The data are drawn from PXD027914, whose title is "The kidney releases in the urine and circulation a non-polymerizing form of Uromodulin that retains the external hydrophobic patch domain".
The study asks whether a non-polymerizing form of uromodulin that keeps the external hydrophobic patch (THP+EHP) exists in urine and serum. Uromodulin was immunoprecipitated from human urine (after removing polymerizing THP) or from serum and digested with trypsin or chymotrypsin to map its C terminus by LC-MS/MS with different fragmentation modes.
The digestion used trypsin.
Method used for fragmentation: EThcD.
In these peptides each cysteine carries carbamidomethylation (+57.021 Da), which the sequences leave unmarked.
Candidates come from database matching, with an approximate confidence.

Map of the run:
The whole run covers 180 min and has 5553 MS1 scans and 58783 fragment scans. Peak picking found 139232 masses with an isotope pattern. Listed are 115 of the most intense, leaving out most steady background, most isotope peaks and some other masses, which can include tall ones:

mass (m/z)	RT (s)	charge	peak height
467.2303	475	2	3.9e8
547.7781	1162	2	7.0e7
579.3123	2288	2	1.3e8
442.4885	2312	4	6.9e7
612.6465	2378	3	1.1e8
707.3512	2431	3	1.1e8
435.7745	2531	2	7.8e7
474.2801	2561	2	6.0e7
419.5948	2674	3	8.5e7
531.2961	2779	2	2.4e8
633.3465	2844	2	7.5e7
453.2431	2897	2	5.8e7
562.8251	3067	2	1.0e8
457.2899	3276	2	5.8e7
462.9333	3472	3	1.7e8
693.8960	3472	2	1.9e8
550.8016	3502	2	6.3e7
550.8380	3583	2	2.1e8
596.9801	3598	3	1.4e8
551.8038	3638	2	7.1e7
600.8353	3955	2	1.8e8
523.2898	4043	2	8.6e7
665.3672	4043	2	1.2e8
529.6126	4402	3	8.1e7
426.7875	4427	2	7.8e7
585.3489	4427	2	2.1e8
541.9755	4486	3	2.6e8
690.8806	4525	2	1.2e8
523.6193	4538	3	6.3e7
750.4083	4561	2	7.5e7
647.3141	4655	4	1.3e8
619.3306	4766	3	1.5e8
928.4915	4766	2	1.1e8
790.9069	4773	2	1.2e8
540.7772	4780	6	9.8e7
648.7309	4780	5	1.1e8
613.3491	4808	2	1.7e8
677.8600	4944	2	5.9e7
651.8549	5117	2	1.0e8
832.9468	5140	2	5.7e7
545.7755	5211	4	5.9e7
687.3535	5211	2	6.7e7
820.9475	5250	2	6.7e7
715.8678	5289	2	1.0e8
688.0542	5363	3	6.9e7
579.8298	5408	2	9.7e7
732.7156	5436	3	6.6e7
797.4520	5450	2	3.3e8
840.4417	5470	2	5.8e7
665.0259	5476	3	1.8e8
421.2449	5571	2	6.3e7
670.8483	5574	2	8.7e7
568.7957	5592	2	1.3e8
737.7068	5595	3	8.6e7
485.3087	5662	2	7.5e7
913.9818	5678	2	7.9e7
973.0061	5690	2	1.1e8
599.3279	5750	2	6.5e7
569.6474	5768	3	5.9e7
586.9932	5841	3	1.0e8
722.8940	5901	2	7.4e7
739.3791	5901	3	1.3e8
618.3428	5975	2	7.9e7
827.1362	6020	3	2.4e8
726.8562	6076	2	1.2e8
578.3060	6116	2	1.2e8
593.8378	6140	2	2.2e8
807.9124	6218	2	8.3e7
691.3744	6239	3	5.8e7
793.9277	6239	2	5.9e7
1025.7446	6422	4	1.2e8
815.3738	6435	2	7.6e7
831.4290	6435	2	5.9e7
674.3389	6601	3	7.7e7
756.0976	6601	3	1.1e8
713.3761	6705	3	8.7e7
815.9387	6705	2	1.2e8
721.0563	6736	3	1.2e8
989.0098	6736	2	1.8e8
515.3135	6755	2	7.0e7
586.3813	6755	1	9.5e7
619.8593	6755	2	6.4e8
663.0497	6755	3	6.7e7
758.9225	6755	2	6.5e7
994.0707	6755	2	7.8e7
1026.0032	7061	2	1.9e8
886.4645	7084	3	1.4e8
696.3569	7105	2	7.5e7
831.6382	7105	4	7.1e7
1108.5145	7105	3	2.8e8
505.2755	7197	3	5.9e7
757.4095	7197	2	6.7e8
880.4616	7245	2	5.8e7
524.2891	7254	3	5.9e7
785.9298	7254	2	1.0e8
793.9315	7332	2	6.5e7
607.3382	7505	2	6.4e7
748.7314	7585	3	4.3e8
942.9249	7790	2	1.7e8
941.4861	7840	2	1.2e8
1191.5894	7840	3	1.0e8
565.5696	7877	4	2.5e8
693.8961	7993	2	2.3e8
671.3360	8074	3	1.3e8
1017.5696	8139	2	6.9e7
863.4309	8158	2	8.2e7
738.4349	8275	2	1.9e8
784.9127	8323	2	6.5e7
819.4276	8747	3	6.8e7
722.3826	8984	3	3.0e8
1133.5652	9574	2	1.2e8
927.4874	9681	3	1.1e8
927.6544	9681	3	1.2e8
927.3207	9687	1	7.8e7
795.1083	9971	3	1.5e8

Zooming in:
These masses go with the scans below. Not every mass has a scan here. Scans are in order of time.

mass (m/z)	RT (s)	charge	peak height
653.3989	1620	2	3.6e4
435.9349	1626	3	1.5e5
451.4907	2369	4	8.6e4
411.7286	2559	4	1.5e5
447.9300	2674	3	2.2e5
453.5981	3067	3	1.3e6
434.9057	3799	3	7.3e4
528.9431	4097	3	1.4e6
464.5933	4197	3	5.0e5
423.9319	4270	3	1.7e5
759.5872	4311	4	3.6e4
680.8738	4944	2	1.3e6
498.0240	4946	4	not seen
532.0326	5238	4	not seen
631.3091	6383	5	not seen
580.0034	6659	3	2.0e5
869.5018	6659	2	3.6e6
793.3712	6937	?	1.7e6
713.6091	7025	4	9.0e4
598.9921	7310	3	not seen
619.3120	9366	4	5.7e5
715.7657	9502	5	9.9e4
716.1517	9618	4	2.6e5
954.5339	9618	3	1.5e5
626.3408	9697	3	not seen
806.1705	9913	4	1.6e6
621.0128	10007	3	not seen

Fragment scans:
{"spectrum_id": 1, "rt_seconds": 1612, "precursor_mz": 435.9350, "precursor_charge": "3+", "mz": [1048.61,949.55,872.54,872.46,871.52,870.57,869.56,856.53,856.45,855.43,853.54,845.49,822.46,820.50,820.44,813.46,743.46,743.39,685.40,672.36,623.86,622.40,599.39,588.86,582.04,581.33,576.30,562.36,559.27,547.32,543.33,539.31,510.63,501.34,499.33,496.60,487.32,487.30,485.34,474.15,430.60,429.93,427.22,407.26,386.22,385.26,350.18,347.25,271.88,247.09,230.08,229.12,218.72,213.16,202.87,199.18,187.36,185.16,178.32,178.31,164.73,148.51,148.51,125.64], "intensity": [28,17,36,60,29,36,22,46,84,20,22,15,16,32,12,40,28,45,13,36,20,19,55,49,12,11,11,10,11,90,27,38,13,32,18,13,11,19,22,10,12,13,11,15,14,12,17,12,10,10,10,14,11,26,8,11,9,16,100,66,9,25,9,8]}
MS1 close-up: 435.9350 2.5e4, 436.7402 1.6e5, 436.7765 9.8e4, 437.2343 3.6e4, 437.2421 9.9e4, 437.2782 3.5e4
Candidates, best first:
#1 LVAALHTPEVKK 0.99
Peak labels: {"a2": 185.16, "b2": 213.16, "parent-18^3+": 429.93, "c5": 485.34, "z4": 487.30, "z10^2+": 539.31, "y10^2+": 547.32, "c11^2+": 588.86, "c6": 622.40, "z6": 685.40, "c8": 820.50, "z7": 822.46, "c9": 949.55, "c10": 1048.61}

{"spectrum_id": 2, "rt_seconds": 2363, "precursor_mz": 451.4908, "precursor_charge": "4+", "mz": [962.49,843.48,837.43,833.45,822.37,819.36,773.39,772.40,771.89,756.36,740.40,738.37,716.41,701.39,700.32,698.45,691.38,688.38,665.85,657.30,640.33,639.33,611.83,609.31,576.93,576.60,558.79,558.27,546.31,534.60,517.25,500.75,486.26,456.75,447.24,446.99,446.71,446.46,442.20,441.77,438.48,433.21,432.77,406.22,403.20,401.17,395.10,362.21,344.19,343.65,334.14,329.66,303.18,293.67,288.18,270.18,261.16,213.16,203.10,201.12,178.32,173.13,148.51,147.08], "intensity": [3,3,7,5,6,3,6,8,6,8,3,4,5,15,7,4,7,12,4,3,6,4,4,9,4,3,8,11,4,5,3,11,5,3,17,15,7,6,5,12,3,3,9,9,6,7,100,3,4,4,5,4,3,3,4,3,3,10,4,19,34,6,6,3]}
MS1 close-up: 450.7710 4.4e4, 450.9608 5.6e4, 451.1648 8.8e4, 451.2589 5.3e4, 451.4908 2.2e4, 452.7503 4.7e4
Candidates, best first:
#1 SRTQLTEEIFDHAKK 0.99
Peak labels: {"b5^2+": 293.67, "b6^2+": 344.19, "c3": 362.21, "parent-18^4+": 446.99, "parent-17^4+": 447.24, "z8^2+": 486.26, "y9^2+": 558.79, "y10^2+": 609.31, "c10^2+": 611.83, "y11^2+": 665.85, "b13-17^2+": 756.36, "y13-17^2+": 771.89, "z13^2+": 772.40, "c13^2+": 773.39, "c7": 833.45, "c14^2+": 837.43, "c8": 962.49}

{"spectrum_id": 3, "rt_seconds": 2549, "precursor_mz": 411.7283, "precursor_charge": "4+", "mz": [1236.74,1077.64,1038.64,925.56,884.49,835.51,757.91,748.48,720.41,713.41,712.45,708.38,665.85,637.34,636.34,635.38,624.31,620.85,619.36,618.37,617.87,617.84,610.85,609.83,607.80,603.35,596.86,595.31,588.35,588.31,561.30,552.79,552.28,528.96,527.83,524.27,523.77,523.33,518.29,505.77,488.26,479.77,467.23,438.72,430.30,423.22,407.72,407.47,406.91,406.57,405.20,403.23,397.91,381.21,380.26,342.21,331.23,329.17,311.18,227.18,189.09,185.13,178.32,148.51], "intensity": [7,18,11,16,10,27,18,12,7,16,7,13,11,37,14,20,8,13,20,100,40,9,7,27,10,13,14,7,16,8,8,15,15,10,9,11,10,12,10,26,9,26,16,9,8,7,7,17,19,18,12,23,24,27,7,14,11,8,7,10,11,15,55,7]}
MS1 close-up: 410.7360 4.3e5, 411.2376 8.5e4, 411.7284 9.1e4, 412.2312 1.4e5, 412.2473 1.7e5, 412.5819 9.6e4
Candidates, best first:
#1 ACRLDKDGLGQVALK 0.50
#2 ACRLDKDGLGQVAIK 0.50
Peak labels (best match): {"y3": 331.23, "c6^2+": 381.21, "c3": 405.20, "parent-17^4+": 407.47, "parent-17^4+ isotope": 407.72, "y4": 430.30, "c7^2+": 438.72, "c8^2+": 467.23, "c4": 518.29, "c9^2+": 523.77, "c9^2+ isotope": 524.27, "c10^2+": 552.28, "c10^2+ isotope": 552.79, "b11^2+": 607.80, "z12^2+": 620.85, "c12^2+": 665.85, "z7": 712.45, "c14^2+": 757.91, "z9": 884.49}

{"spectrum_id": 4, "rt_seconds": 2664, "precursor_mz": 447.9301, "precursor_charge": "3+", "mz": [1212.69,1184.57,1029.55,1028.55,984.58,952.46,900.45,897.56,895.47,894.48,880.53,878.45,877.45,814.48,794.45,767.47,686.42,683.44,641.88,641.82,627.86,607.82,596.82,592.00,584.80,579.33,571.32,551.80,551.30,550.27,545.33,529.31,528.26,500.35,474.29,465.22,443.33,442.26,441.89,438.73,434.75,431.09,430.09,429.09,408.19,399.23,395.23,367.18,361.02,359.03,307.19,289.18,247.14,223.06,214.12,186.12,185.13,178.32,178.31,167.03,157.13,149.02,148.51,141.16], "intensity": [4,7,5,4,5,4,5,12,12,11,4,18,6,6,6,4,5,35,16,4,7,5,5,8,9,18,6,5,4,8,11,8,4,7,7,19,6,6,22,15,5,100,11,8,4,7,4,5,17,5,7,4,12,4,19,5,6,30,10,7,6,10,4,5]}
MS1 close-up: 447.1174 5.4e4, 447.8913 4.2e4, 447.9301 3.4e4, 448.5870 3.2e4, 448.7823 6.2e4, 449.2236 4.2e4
Candidates, best first:
#1 ALLKGDAQAVDLK 0.99
Peak labels: {"a2": 157.13, "b2": 185.13, "b8^2+": 399.23, "b9^2+": 434.75, "parent-17^3+": 442.26, "c4": 443.33, "y4": 474.29, "c5": 500.35, "z5": 529.31, "y5": 545.33, "z11^2+": 571.32, "y11^2+": 579.33, "z12^2+": 627.86, "c7": 686.42, "c8": 814.48, "z9": 900.45, "c10": 984.58, "z10": 1028.55, "z10+1": 1029.55, "c12": 1212.69}

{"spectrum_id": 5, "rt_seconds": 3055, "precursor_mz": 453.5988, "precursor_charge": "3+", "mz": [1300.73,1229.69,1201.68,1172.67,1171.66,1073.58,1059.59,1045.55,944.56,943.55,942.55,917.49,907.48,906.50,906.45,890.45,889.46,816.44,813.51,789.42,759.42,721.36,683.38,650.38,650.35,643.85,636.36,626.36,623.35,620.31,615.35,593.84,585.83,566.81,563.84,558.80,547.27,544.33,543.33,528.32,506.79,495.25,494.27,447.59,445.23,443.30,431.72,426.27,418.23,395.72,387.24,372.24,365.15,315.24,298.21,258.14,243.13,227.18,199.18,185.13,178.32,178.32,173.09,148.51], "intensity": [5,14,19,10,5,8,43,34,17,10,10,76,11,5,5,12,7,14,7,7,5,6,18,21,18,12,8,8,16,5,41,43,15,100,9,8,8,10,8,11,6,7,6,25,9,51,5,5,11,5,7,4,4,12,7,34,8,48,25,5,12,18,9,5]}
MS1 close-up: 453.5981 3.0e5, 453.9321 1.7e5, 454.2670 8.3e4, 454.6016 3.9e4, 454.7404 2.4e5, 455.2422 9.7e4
Candidates, best first:
#1 LLAQHPLPGDLGK 0.99
Peak labels: {"int LA": 185.13, "a2": 199.18, "b2": 227.18, "b3": 298.21, "c3": 315.24, "b7^2+": 387.24, "b4": 426.27, "c4": 443.30, "parent-18^3+": 447.59, "z11^2+": 558.80, "y11^2+": 566.81, "c12^2+": 615.35, "y12^2+": 623.35, "z7": 683.38, "z9": 917.49, "c9-1": 943.55, "c9": 944.56, "z10": 1045.55, "c10": 1059.59, "c11-1": 1171.66, "c11": 1172.67, "c12": 1229.69}

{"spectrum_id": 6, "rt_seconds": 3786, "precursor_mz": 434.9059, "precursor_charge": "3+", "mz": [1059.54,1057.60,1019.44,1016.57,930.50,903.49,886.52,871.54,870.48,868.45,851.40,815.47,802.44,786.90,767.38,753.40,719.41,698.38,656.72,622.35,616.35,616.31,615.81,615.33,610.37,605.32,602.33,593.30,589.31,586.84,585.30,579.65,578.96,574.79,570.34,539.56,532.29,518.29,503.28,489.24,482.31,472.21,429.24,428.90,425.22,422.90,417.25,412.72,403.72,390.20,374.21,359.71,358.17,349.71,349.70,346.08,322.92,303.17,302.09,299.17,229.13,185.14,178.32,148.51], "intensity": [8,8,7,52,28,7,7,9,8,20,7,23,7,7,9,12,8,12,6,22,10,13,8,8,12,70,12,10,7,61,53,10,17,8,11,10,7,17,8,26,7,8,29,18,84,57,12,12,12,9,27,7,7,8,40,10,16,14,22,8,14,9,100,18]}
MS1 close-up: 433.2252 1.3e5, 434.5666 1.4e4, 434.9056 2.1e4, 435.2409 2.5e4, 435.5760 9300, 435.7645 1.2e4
Candidates, best first: unassigned

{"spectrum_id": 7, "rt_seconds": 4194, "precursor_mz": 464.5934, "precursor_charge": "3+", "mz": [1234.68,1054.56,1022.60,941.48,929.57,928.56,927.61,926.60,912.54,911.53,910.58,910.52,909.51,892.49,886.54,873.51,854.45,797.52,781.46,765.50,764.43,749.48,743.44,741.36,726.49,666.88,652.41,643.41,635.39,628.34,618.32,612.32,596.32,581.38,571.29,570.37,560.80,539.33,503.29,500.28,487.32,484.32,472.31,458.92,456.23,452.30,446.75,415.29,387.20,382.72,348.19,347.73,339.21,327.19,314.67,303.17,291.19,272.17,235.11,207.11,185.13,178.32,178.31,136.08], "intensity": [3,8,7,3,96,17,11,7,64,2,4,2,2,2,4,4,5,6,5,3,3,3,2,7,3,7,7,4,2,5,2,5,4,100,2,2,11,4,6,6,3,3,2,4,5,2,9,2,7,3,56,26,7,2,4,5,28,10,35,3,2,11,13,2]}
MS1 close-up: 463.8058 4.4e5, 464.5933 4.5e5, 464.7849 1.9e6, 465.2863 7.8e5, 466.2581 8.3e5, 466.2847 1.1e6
Candidates, best first:
#1 LAHISLEQLDPR 0.99
Peak labels: {"b2": 185.13, "y2": 272.17, "y5^2+": 314.67, "c3": 339.21, "b7^2+": 382.72, "y3": 387.20, "b8^2+": 446.75, "c4": 452.30, "parent-17^3+": 458.92, "y4": 500.28, "b9^2+": 503.29, "c5": 539.33, "b10^2+": 560.80, "z10^2+": 596.32, "z5": 612.32, "y5": 628.34, "b6": 635.39, "c6": 652.41, "z6": 741.36, "b7": 764.43, "c7": 781.46, "z7": 854.45, "b8": 892.49, "c8": 909.51, "c8 isotope": 910.52, "z8": 941.48, "c9": 1022.60, "z9": 1054.56, "c11": 1234.68}
Probably mixed in: YALPPVIR/2 at m/z 464.78, with b2 235.11, b3 348.19, y4 484.32, y5 581.38, y7 765.50

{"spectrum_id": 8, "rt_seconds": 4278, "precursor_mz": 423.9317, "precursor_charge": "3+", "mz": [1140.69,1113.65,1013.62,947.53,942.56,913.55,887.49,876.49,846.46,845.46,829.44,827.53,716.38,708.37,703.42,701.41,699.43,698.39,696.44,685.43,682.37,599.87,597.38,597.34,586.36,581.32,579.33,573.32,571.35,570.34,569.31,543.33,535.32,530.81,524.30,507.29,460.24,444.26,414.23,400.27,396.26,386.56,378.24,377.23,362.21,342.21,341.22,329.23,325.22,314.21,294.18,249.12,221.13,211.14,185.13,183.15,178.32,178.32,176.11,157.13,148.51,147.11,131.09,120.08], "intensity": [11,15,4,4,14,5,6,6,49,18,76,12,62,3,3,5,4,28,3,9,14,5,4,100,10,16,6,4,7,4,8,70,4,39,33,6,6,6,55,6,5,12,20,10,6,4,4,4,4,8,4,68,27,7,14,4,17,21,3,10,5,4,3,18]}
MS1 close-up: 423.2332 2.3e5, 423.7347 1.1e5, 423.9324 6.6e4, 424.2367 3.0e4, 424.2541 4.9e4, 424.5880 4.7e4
Candidates, best first:
#1 ALGVVELKDVVK 0.99
Peak labels: {"z1": 131.09, "y1": 147.11, "a2": 157.13, "b2": 185.13, "z3": 329.23, "b4": 341.22, "z4": 444.26, "z10^2+": 535.32, "y10^2+": 543.33, "y5-17": 571.35, "c6": 586.36, "y11^2+": 599.87, "z6": 685.43, "c7": 699.43, "c8": 827.53, "z8": 913.55, "c9": 942.56, "z9+1": 1013.62, "c11": 1140.69}

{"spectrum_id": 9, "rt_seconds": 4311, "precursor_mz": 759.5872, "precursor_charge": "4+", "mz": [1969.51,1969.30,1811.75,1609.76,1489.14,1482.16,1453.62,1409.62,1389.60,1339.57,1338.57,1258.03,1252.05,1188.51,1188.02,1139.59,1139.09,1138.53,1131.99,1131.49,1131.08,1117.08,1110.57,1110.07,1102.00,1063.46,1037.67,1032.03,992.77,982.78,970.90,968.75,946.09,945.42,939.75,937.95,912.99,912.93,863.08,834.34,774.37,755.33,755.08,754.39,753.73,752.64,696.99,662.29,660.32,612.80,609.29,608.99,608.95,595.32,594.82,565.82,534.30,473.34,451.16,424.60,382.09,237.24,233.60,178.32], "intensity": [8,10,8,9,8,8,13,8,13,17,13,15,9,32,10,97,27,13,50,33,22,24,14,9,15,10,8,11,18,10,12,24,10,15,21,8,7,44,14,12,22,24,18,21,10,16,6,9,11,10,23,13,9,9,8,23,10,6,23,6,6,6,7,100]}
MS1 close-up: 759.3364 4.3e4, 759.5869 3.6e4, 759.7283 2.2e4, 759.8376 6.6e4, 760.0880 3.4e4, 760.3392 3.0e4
Candidates, best first: unknown

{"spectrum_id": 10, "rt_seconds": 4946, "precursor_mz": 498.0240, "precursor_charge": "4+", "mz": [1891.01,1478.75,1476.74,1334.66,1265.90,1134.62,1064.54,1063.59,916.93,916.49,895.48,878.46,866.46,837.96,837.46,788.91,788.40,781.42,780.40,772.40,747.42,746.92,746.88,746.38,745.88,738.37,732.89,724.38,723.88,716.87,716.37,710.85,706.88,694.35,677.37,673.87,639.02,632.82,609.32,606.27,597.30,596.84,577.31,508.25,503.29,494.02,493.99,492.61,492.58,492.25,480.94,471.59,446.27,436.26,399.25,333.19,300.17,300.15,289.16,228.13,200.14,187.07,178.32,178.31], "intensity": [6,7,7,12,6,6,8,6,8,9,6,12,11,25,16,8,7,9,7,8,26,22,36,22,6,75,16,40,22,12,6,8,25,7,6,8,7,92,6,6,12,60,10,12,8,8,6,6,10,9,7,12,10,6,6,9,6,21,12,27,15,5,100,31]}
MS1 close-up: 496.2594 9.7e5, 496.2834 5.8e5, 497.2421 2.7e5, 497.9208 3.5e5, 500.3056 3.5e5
Candidates, best first:
#1 QLRNDHPELPVLMLSAR 0.99
Peak labels: {"y5^2+": 289.16, "y3": 333.19, "y4": 446.27, "b12^3+": 471.59, "y5": 577.31, "c10^2+": 609.32, "z12^2+": 673.87, "b12^2+": 706.88, "b13^2+": 772.40, "c6-1": 780.40, "z14^2+": 788.40, "z14^2+ isotope": 788.91, "c14^2+": 837.46, "c14^2+ isotope": 837.96, "z15^2+": 866.46, "c7": 878.46, "c16^2+": 916.49}

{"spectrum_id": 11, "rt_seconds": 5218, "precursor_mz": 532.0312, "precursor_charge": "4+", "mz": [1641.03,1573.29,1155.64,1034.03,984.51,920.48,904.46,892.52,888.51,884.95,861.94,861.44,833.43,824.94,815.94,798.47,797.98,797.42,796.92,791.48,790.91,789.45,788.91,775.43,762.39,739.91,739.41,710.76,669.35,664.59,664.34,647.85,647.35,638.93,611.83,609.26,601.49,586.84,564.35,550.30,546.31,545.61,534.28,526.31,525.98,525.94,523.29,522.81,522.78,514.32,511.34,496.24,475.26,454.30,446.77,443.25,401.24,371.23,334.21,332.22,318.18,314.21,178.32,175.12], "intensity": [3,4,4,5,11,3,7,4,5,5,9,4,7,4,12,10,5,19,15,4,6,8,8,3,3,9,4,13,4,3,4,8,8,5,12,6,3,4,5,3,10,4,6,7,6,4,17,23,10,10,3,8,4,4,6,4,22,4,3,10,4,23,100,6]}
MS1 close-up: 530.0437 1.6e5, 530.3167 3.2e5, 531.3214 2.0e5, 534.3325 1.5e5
Candidates, best first:
#1 HFGHAVISKPMAAIDEVFR 0.99
Peak labels: {"y1": 175.12, "c4": 496.24, "b15^3+": 525.94, "z4": 534.28, "c10^2+": 546.31, "y4": 550.30, "c11^2+": 611.83, "c12^2+": 647.35, "c12^2+ isotope": 647.85, "c14^2+": 739.41, "c15^2+": 796.92, "c15^2+ isotope": 797.42, "z15^2+": 815.94, "z7": 833.43, "c16^2+": 861.44, "z8": 904.46, "y8": 920.48, "c18^2+": 984.51}
Probably mixed in: GLTVQYLLR/2 at m/z 531.82, with b4 371.23, y4 564.35, b7 775.43, y6 791.48, b8 888.51, y7 892.52

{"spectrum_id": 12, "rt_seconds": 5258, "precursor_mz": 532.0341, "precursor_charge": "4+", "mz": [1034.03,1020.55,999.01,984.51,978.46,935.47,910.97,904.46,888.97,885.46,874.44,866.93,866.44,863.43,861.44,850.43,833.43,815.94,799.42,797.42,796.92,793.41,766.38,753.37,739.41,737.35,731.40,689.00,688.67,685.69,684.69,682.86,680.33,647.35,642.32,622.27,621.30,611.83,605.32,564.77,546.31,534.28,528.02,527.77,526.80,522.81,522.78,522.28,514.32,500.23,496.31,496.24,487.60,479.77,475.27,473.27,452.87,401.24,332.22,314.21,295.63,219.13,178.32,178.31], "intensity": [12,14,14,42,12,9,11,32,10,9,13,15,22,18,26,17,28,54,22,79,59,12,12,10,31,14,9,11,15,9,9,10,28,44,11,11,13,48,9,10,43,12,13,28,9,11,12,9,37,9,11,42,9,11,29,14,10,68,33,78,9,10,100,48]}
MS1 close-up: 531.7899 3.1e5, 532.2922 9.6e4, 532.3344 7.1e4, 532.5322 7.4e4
The same precursor as scan 11. The peaks in common include scan 11's c14^2+, c15^2+, c16^2+, c18^2+, z4, z7, z8 and z15^2+.
Candidates, best first:
#1 HFGHAVISKPMAAIDEVFR 0.90
Peak labels: {"b14^3+": 487.60, "c4": 496.24, "parent-17^4+": 527.77, "parent-17^4+ isotope": 528.02, "z4": 534.28, "c10^2+": 546.31, "c11^2+": 611.83, "c12^2+": 647.35, "c13^2+": 682.86, "c14^2+": 739.41, "c15^2+": 796.92, "c15^2+ isotope": 797.42, "z15^2+": 815.94, "z7": 833.43, "c16^2+": 861.44, "z8": 904.46, "c17^2+": 910.97, "c18^2+": 984.51}

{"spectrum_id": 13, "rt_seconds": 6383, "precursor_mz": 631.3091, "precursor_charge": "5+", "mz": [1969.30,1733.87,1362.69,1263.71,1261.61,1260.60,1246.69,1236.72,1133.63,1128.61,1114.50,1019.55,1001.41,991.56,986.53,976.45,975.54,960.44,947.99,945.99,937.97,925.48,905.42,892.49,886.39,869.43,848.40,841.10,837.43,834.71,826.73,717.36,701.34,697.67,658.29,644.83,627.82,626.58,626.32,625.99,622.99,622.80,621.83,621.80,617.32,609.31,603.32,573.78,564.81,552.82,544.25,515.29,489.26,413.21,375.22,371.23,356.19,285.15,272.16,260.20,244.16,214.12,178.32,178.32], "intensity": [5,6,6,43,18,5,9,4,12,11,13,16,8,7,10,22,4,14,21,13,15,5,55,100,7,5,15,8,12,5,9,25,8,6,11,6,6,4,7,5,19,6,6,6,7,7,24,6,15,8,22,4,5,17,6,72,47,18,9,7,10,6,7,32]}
Candidates, best first: unassigned
Part of the spectrum fits: SALVPYFAGIPK/2 at m/z 631.86, with y2 244.16, b3 272.16, b4 371.23, y8 892.49, y9 991.56, b10 1019.55

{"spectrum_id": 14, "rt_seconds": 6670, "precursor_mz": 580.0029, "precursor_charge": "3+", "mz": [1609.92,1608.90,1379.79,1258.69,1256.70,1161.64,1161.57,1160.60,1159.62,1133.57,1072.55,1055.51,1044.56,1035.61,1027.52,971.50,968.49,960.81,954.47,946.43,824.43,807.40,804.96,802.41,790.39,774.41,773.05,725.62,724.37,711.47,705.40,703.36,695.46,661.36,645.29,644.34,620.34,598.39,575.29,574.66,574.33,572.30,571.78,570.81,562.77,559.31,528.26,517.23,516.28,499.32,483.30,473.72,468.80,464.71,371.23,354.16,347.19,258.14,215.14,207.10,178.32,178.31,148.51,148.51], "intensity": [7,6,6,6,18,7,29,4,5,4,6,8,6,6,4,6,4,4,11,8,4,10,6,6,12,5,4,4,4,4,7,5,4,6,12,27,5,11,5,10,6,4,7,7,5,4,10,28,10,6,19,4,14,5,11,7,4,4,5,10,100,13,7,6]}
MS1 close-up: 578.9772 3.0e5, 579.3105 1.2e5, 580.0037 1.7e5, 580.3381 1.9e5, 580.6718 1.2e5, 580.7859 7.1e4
Candidates, best first:
#1 LAASMTLNPQLVAPIAK 0.99
Peak labels: {"y9^2+": 468.80, "z5": 483.30, "y5": 499.32, "parent-17^3+": 574.33, "parent-17^3+ isotope": 574.66, "b6": 575.29, "y6": 598.39, "z7": 695.46, "c7": 705.40, "y7": 711.47, "a8": 774.41, "b8": 802.41, "b10": 1027.52, "c10": 1044.56, "c12": 1256.70, "z13": 1379.79, "c16": 1608.90, "c16 isotope": 1609.92}

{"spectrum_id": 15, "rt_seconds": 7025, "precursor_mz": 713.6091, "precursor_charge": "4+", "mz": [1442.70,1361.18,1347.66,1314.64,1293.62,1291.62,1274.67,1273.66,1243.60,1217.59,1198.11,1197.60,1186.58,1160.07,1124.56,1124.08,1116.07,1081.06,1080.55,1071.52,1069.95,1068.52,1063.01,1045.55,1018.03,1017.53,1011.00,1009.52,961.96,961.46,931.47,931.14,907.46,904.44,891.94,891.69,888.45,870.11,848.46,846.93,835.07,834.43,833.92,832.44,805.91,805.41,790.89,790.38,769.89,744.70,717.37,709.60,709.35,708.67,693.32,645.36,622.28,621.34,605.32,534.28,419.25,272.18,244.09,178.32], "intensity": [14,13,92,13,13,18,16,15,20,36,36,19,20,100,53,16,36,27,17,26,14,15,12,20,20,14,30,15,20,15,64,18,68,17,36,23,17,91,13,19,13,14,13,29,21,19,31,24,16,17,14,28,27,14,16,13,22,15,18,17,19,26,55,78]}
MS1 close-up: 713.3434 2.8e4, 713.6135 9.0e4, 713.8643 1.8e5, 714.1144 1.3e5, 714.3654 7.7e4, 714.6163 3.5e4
Candidates, best first:
#1 DQPTYAAAHITGAQHLDNVNIADFIR 0.99
Peak labels: {"b2": 244.09, "z2": 272.18, "z3": 419.25, "z4": 534.28, "z5": 605.32, "y5": 621.34, "c5": 622.28, "c6": 693.32, "parent-17^4+": 709.35, "parent-17^4+ isotope": 709.60, "z13^2+": 769.89, "c15^2+": 790.38, "c15^2+ isotope": 790.89, "z14^2+": 805.41, "z14^2+ isotope": 805.91, "z7": 832.44, "z15^2+": 833.92, "z15^2+ isotope": 834.43, "c16^2+": 846.93, "y7": 848.46, "y24^3+": 870.11, "c17^2+": 904.44, "z25^3+": 907.46, "c18^2+": 961.46, "c18^2+ isotope": 961.96, "z18^2+": 1009.52, "c19^2+": 1011.00, "y18^2+": 1017.53, "y18^2+ isotope": 1018.03, "z9": 1045.55, "b10": 1068.52, "z20^2+": 1080.55, "z20^2+ isotope": 1081.06, "z21^2+": 1116.07, "y21^2+": 1124.08, "c21^2+": 1124.56, "c22^2+": 1160.07, "c11": 1186.58, "z22^2+": 1197.60, "z22^2+ isotope": 1198.11, "c23^2+": 1217.59, "c12": 1243.60, "z11": 1273.66, "z11+1": 1274.67, "c13": 1314.64, "c25^2+": 1347.66, "c14": 1442.70}

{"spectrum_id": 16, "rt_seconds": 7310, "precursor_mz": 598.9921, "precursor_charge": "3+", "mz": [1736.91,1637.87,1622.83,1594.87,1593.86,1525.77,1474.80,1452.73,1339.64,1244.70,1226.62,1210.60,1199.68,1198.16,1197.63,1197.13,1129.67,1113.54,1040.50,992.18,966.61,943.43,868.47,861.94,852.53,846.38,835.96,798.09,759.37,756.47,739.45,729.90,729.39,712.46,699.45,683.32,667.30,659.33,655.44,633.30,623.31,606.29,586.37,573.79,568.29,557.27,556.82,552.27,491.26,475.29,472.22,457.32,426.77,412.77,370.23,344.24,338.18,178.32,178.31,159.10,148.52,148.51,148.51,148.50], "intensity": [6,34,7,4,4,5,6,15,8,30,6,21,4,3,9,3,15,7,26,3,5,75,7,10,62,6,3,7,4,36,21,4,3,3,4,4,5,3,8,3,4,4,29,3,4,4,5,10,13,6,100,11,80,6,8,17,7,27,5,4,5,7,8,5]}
Candidates, best first:
#1 RLGLELGLPYDMVYR 0.99
Peak labels: {"z1": 159.10, "y2": 338.18, "c3": 344.24, "b7^2+": 370.23, "b8^2+": 426.77, "c4": 457.32, "y7^2+": 472.22, "b9^2+": 475.29, "z4": 552.27, "b10^2+": 556.82, "y9^2+": 557.27, "y4": 568.29, "c5": 586.37, "z5": 667.30, "y5": 683.32, "c6": 699.45, "b13^2+": 729.39, "b13^2+ isotope": 729.90, "b7": 739.45, "c7": 756.47, "y6": 846.38, "b8": 852.53, "y7": 943.43, "c9": 966.61, "z8": 1040.50, "y9": 1113.54, "c10": 1129.67, "z10": 1210.60, "y10": 1226.62, "c11": 1244.70, "z11": 1339.64, "z12": 1452.73, "c13": 1474.80, "y13": 1525.77, "z14": 1622.83, "c14": 1637.87}

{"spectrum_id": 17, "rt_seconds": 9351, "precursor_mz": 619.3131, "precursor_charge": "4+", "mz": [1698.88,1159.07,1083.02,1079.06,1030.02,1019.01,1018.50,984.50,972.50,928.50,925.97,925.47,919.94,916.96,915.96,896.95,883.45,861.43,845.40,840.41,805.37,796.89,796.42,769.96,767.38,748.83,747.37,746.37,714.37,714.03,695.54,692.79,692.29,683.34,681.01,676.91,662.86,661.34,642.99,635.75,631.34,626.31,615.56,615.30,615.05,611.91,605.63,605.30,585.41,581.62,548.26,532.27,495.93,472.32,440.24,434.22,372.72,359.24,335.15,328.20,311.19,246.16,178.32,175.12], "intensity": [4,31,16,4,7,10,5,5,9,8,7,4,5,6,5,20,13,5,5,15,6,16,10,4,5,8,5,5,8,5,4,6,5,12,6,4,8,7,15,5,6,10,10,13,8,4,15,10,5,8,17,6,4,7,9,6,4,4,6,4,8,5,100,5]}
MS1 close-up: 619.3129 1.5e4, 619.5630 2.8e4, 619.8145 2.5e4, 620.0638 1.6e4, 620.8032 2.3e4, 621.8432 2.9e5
Candidates, best first:
#1 HREWGLSTYVAALEEALNVCR 0.99
Peak labels: {"y1": 175.12, "c2": 311.19, "y2": 335.15, "y3": 434.22, "c3": 440.24, "y4": 548.26, "b15^3+": 581.62, "b16^3+": 605.30, "b16^3+ isotope": 605.63, "parent-17^4+": 615.05, "b10^2+": 615.30, "c4": 626.31, "b17^3+": 642.99, "y5": 661.34, "b18^3+": 681.01, "c5": 683.34, "b19^3+": 714.03, "b19^3+ isotope": 714.37, "z13^2+": 746.37, "b20^3+": 767.38, "c6": 796.42, "z14^2+": 796.89, "z15^2+": 840.41, "z7": 845.40, "y7": 861.43, "c7": 883.45, "z16^2+": 896.95, "c16^2+": 915.96, "z17^2+": 925.47, "z17^2+ isotope": 925.97, "c17^2+": 972.50, "c8": 984.50, "z18^2+": 1018.50, "z18^2+ isotope": 1019.01, "c19^2+": 1079.06, "z19^2+": 1083.02, "c20^2+": 1159.07}

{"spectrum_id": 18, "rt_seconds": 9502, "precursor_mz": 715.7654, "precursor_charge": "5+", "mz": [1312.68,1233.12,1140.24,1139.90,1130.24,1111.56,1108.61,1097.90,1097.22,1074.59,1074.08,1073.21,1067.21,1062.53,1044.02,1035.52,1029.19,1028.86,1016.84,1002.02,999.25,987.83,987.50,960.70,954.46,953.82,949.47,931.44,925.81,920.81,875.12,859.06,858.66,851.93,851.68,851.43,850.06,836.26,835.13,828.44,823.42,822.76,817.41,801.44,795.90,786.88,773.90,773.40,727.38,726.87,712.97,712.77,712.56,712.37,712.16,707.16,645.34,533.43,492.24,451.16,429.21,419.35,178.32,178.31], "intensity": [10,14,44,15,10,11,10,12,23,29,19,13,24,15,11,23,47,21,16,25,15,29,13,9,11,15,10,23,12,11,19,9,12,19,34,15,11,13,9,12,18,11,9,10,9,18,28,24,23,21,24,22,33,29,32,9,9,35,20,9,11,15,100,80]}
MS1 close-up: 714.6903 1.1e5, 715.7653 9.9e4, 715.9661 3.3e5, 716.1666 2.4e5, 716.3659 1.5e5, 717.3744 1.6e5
Candidates, best first:
#1 TATSNDPLHGVTLQHVLTTLVEHYEWSGLAER 0.90
Peak labels: {"c5": 492.24, "parent-18^5+": 712.16, "parent-17^5+": 712.37, "parent-17^5+ isotope": 712.56, "parent-17^5+ 2nd isotope": 712.77, "parent-17^5+ 3rd isotope": 712.97, "c14^2+": 726.87, "c14^2+ isotope": 727.38, "b15^2+": 786.88, "c8": 817.41, "z21^3+": 822.76, "y24^3+": 925.81, "z8": 931.44, "c9": 954.46, "c26^3+": 987.50, "c26^3+ isotope": 987.83, "y17^2+": 1002.02, "z27^3+": 1028.86, "z27^3+ isotope": 1029.19, "c28^3+": 1035.52, "z18^2+": 1062.53, "c29^3+": 1073.21, "c21^2+": 1108.61, "c31^3+": 1139.90, "c31^3+ isotope": 1140.24, "b23^2+": 1233.12}

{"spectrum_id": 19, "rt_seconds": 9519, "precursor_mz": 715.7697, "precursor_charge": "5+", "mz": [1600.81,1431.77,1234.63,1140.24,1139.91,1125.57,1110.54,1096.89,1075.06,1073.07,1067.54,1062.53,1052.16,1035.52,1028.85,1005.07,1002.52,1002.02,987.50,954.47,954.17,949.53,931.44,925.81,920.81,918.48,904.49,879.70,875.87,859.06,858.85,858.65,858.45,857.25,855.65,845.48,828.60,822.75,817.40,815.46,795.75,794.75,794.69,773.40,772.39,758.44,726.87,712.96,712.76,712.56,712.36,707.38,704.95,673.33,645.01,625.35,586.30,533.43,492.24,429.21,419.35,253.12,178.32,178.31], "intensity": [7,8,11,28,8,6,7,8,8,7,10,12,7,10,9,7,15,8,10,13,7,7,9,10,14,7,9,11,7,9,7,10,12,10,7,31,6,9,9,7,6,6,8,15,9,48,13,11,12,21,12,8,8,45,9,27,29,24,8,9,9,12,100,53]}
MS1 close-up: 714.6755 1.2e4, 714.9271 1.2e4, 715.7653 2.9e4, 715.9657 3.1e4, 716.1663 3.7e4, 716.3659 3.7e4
The same precursor as scan 18 and at about the same time. Recurring here: that scan's c28^3+, c31^3+, y17^2+, y24^3+, z8, z18^2+, z21^3+ and z27^3+.
Candidates, best first:
#1 TATSNDPLHGVTLQHVLTTLVEHYEWSGLAER 0.85
#2 none of these 0.15
Peak labels: {"c5": 492.24, "parent-17^5+": 712.36, "parent-17^5+ isotope": 712.56, "parent-17^5+ 2nd isotope": 712.76, "parent-17^5+ 3rd isotope": 712.96, "c14^2+": 726.87, "c8": 817.40, "z21^3+": 822.75, "y24^3+": 925.81, "z8": 931.44, "c9": 954.47, "c26^3+": 987.50, "y17^2+": 1002.02, "c19^2+": 1002.52, "z27^3+": 1028.85, "c28^3+": 1035.52, "z18^2+": 1062.53, "b29^3+": 1067.54, "c30^3+": 1096.89, "c11": 1110.54, "y19-18^2+": 1125.57, "c31^3+": 1139.91, "c31^3+ isotope": 1140.24, "b29^2+": 1600.81}

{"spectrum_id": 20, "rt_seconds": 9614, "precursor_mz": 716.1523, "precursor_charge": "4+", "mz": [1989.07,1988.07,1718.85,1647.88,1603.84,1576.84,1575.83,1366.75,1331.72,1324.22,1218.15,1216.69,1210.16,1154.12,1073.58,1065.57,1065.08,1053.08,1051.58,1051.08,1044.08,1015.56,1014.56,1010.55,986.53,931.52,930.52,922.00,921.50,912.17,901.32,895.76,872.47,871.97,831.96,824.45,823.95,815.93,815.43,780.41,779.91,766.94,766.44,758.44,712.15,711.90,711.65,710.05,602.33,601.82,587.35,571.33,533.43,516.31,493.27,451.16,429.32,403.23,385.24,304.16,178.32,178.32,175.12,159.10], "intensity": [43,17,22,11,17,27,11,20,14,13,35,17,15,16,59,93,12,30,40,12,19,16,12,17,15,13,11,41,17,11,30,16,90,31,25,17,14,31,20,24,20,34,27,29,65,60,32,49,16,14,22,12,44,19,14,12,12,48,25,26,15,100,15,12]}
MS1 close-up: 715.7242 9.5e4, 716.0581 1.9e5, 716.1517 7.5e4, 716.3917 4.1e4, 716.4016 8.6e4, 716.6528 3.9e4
Candidates, best first:
#1 AKDLLAELMTIDNPQVIHSSLQLALK 0.90
Peak labels: {"b9^2+": 493.27, "parent-18^4+": 711.65, "parent-17^4+": 711.90, "parent-17^4+ isotope": 712.15, "c7": 758.44, "z14^2+": 766.44, "z14^2+ isotope": 766.94, "z15^2+": 823.95, "z15^2+ isotope": 824.45, "y15^2+": 831.96, "y17-17^2+": 930.52, "c18^2+": 1010.55, "z19^2+": 1053.08, "c21^2+": 1154.12, "c11": 1216.69, "c22^2+": 1218.15, "c12": 1331.72, "c25^2+": 1366.75}

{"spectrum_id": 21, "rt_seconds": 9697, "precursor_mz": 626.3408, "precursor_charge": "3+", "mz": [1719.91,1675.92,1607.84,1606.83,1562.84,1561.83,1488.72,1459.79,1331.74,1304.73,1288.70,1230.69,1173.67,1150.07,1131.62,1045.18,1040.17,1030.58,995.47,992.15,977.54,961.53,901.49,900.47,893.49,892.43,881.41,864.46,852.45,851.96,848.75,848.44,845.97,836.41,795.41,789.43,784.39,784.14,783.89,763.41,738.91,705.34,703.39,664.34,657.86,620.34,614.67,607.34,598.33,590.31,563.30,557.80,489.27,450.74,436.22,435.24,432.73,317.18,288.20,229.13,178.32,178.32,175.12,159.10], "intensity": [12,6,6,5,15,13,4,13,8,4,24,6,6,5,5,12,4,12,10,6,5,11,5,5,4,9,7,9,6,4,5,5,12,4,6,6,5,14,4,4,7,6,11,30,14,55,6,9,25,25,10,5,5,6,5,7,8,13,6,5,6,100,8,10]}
Candidates, best first:
#1 EGITATDLVLTVTQM(ox)LR 0.99
Peak labels: {"z1": 159.10, "y1": 175.12, "y2": 288.20, "c3": 317.18, "y7^2+": 432.73, "y3": 435.24, "y4": 563.30, "c6": 590.31, "parent-18^3+": 620.34, "y5": 664.34, "y12^2+": 703.39, "c7": 705.34, "y13^2+": 738.91, "y6": 763.41, "y14^2+": 789.43, "y15^2+": 845.97, "z7": 848.44, "y7": 864.46, "b9": 900.47, "z8": 961.53, "y8": 977.54, "c10": 1030.58, "c11": 1131.62, "z10": 1173.67, "c12": 1230.69, "z11": 1288.70, "y11": 1304.73, "c13": 1331.74, "c14": 1459.79, "z14": 1561.83, "z14+1": 1562.84, "c15": 1606.83, "c15 isotope": 1607.84, "z15+1": 1675.92, "c16": 1719.91}

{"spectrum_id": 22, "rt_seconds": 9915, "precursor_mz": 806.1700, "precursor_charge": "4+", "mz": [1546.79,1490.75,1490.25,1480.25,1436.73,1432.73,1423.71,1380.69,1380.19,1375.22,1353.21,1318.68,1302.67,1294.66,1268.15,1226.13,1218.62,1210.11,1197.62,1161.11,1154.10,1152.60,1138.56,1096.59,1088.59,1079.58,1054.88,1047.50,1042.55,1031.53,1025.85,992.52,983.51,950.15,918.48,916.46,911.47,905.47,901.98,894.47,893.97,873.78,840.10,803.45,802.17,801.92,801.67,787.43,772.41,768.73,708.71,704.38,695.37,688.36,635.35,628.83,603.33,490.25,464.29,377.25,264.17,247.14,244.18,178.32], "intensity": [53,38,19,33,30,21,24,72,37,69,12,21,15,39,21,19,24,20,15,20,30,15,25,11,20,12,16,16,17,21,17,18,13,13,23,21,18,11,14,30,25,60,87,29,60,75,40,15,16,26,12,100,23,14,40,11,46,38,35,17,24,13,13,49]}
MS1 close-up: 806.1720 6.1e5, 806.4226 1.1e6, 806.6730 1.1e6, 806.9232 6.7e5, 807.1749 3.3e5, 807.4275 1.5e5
Candidates, best first:
#1 FVLSNGHGSMLIYSLLHLTGYDVTIDDLK 0.99
Peak labels: {"z2": 244.18, "b2": 247.14, "c2": 264.17, "c3": 377.25, "c4": 464.29, "y4": 490.25, "y5": 603.33, "b12^2+": 628.83, "c6": 635.35, "z6": 688.36, "b19^3+": 695.37, "y6": 704.38, "b21^3+": 768.73, "c7": 772.41, "z7": 787.43, "parent-18^4+": 801.67, "y14^2+": 801.92, "y7": 803.45, "b23^3+": 840.10, "b24^3+": 873.78, "z16^2+": 893.97, "z16^2+ isotope": 894.47, "y16^2+": 901.98, "b25^3+": 911.47, "c9": 916.46, "y8": 918.48, "y17^2+": 983.51, "y27^3+": 992.52, "b28^3+": 1025.85, "c28^3+": 1031.53, "b19^2+": 1042.55, "c10": 1047.50, "c20^2+": 1079.58, "z19^2+": 1088.59, "y19^2+": 1096.59, "y10": 1138.56, "b21^2+": 1152.60, "z20^2+": 1154.10, "c21^2+": 1161.11, "z21^2+": 1197.62, "b22^2+": 1210.11, "c22^2+": 1218.62, "z22^2+": 1226.13, "c23^2+": 1268.15, "z23^2+": 1294.66, "y23^2+": 1302.67, "c24^2+": 1318.68, "c25^2+": 1375.22, "z25^2+": 1380.19, "z25^2+ isotope": 1380.69, "z26^2+": 1423.71, "c26^2+": 1432.73, "c13": 1436.73, "z27^2+": 1480.25, "c27^2+": 1490.25, "c27^2+ isotope": 1490.75, "c28^2+": 1546.79}

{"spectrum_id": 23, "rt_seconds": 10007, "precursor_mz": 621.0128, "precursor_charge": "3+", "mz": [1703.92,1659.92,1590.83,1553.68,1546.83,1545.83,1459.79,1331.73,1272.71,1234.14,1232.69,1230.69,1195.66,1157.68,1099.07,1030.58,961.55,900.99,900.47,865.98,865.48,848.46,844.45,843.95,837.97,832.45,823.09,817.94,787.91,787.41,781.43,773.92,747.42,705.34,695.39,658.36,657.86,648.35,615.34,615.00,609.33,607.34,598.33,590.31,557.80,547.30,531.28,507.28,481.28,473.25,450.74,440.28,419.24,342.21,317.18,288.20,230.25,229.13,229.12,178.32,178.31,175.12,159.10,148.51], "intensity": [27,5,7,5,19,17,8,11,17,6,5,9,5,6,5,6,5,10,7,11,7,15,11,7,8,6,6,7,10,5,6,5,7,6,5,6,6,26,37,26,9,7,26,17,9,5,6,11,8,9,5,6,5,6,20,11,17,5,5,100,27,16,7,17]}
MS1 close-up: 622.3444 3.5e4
Relative to scan 21, the neutral mass is about 15.98 Da lighter. Recurring here: that scan's c7, c10, c12, c13, c14, y1, y2 and z1. Moved by the same mass: scan 21's c15 to 1590.83, c16 to 1703.92, y3 to 419.24, y4 to 547.30, y5 to 648.35.
Candidates, best first:
#1 EGITATDLVLTVTQMLR 0.90
Peak labels: {"z1": 159.10, "y1": 175.12, "int DL": 229.12, "y2": 288.20, "c3": 317.18, "y3": 419.24, "y8^2+": 481.28, "z4": 531.28, "y4": 547.30, "c6": 590.31, "parent-18^3+": 615.00, "parent-17^3+": 615.34, "y5": 648.35, "y12^2+": 695.39, "c7": 705.34, "y6": 747.42, "y14^2+": 781.43, "z7": 832.45, "y15^2+": 837.97, "y7": 848.46, "b9": 900.47, "y8": 961.55, "c10": 1030.58, "z10": 1157.68, "b12-18": 1195.66, "c12": 1230.69, "z11": 1272.71, "c13": 1331.73, "c14": 1459.79, "z14": 1545.83, "z14 isotope": 1546.83, "c15": 1590.83, "z15+1": 1659.92, "c16": 1703.92}

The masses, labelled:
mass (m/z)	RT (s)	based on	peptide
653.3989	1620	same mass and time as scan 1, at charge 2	LVAALHTPEVKK
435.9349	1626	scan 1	LVAALHTPEVKK
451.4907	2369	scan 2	SRTQLTEEIFDHAKK
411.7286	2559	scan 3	ACRLDKDGLGQVALK (I or L uncertain)
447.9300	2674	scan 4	ALLKGDAQAVDLK
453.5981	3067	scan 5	LLAQHPLPGDLGK
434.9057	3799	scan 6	not assigned
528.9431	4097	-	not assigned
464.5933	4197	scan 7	LAHISLEQLDPR
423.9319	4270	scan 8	ALGVVELKDVVK
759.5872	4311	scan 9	not assigned
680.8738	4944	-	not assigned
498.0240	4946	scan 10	QLRNDHPELPVLMLSAR
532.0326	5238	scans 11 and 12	HFGHAVISKPMAAIDEVFR
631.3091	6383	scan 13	not assigned
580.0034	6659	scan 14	LAASMTLNPQLVAPIAK
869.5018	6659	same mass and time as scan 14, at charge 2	LAASMTLNPQLVAPIAK
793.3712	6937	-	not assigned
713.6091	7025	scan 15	DQPTYAAAHITGAQHLDNVNIADFIR
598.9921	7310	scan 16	RLGLELGLPYDMVYR
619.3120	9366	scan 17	HREWGLSTYVAALEEALNVCR
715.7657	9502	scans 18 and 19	TATSNDPLHGVTLQHVLTTLVEHYEWSGLAER
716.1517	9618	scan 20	AKDLLAELMTIDNPQVIHSSLQLALK
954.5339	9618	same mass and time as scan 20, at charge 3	AKDLLAELMTIDNPQVIHSSLQLALK
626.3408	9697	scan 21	EGITATDLVLTVTQM(ox)LR
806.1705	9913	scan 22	FVLSNGHGSMLIYSLLHLTGYDVTIDDLK
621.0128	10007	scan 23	EGITATDLVLTVTQMLR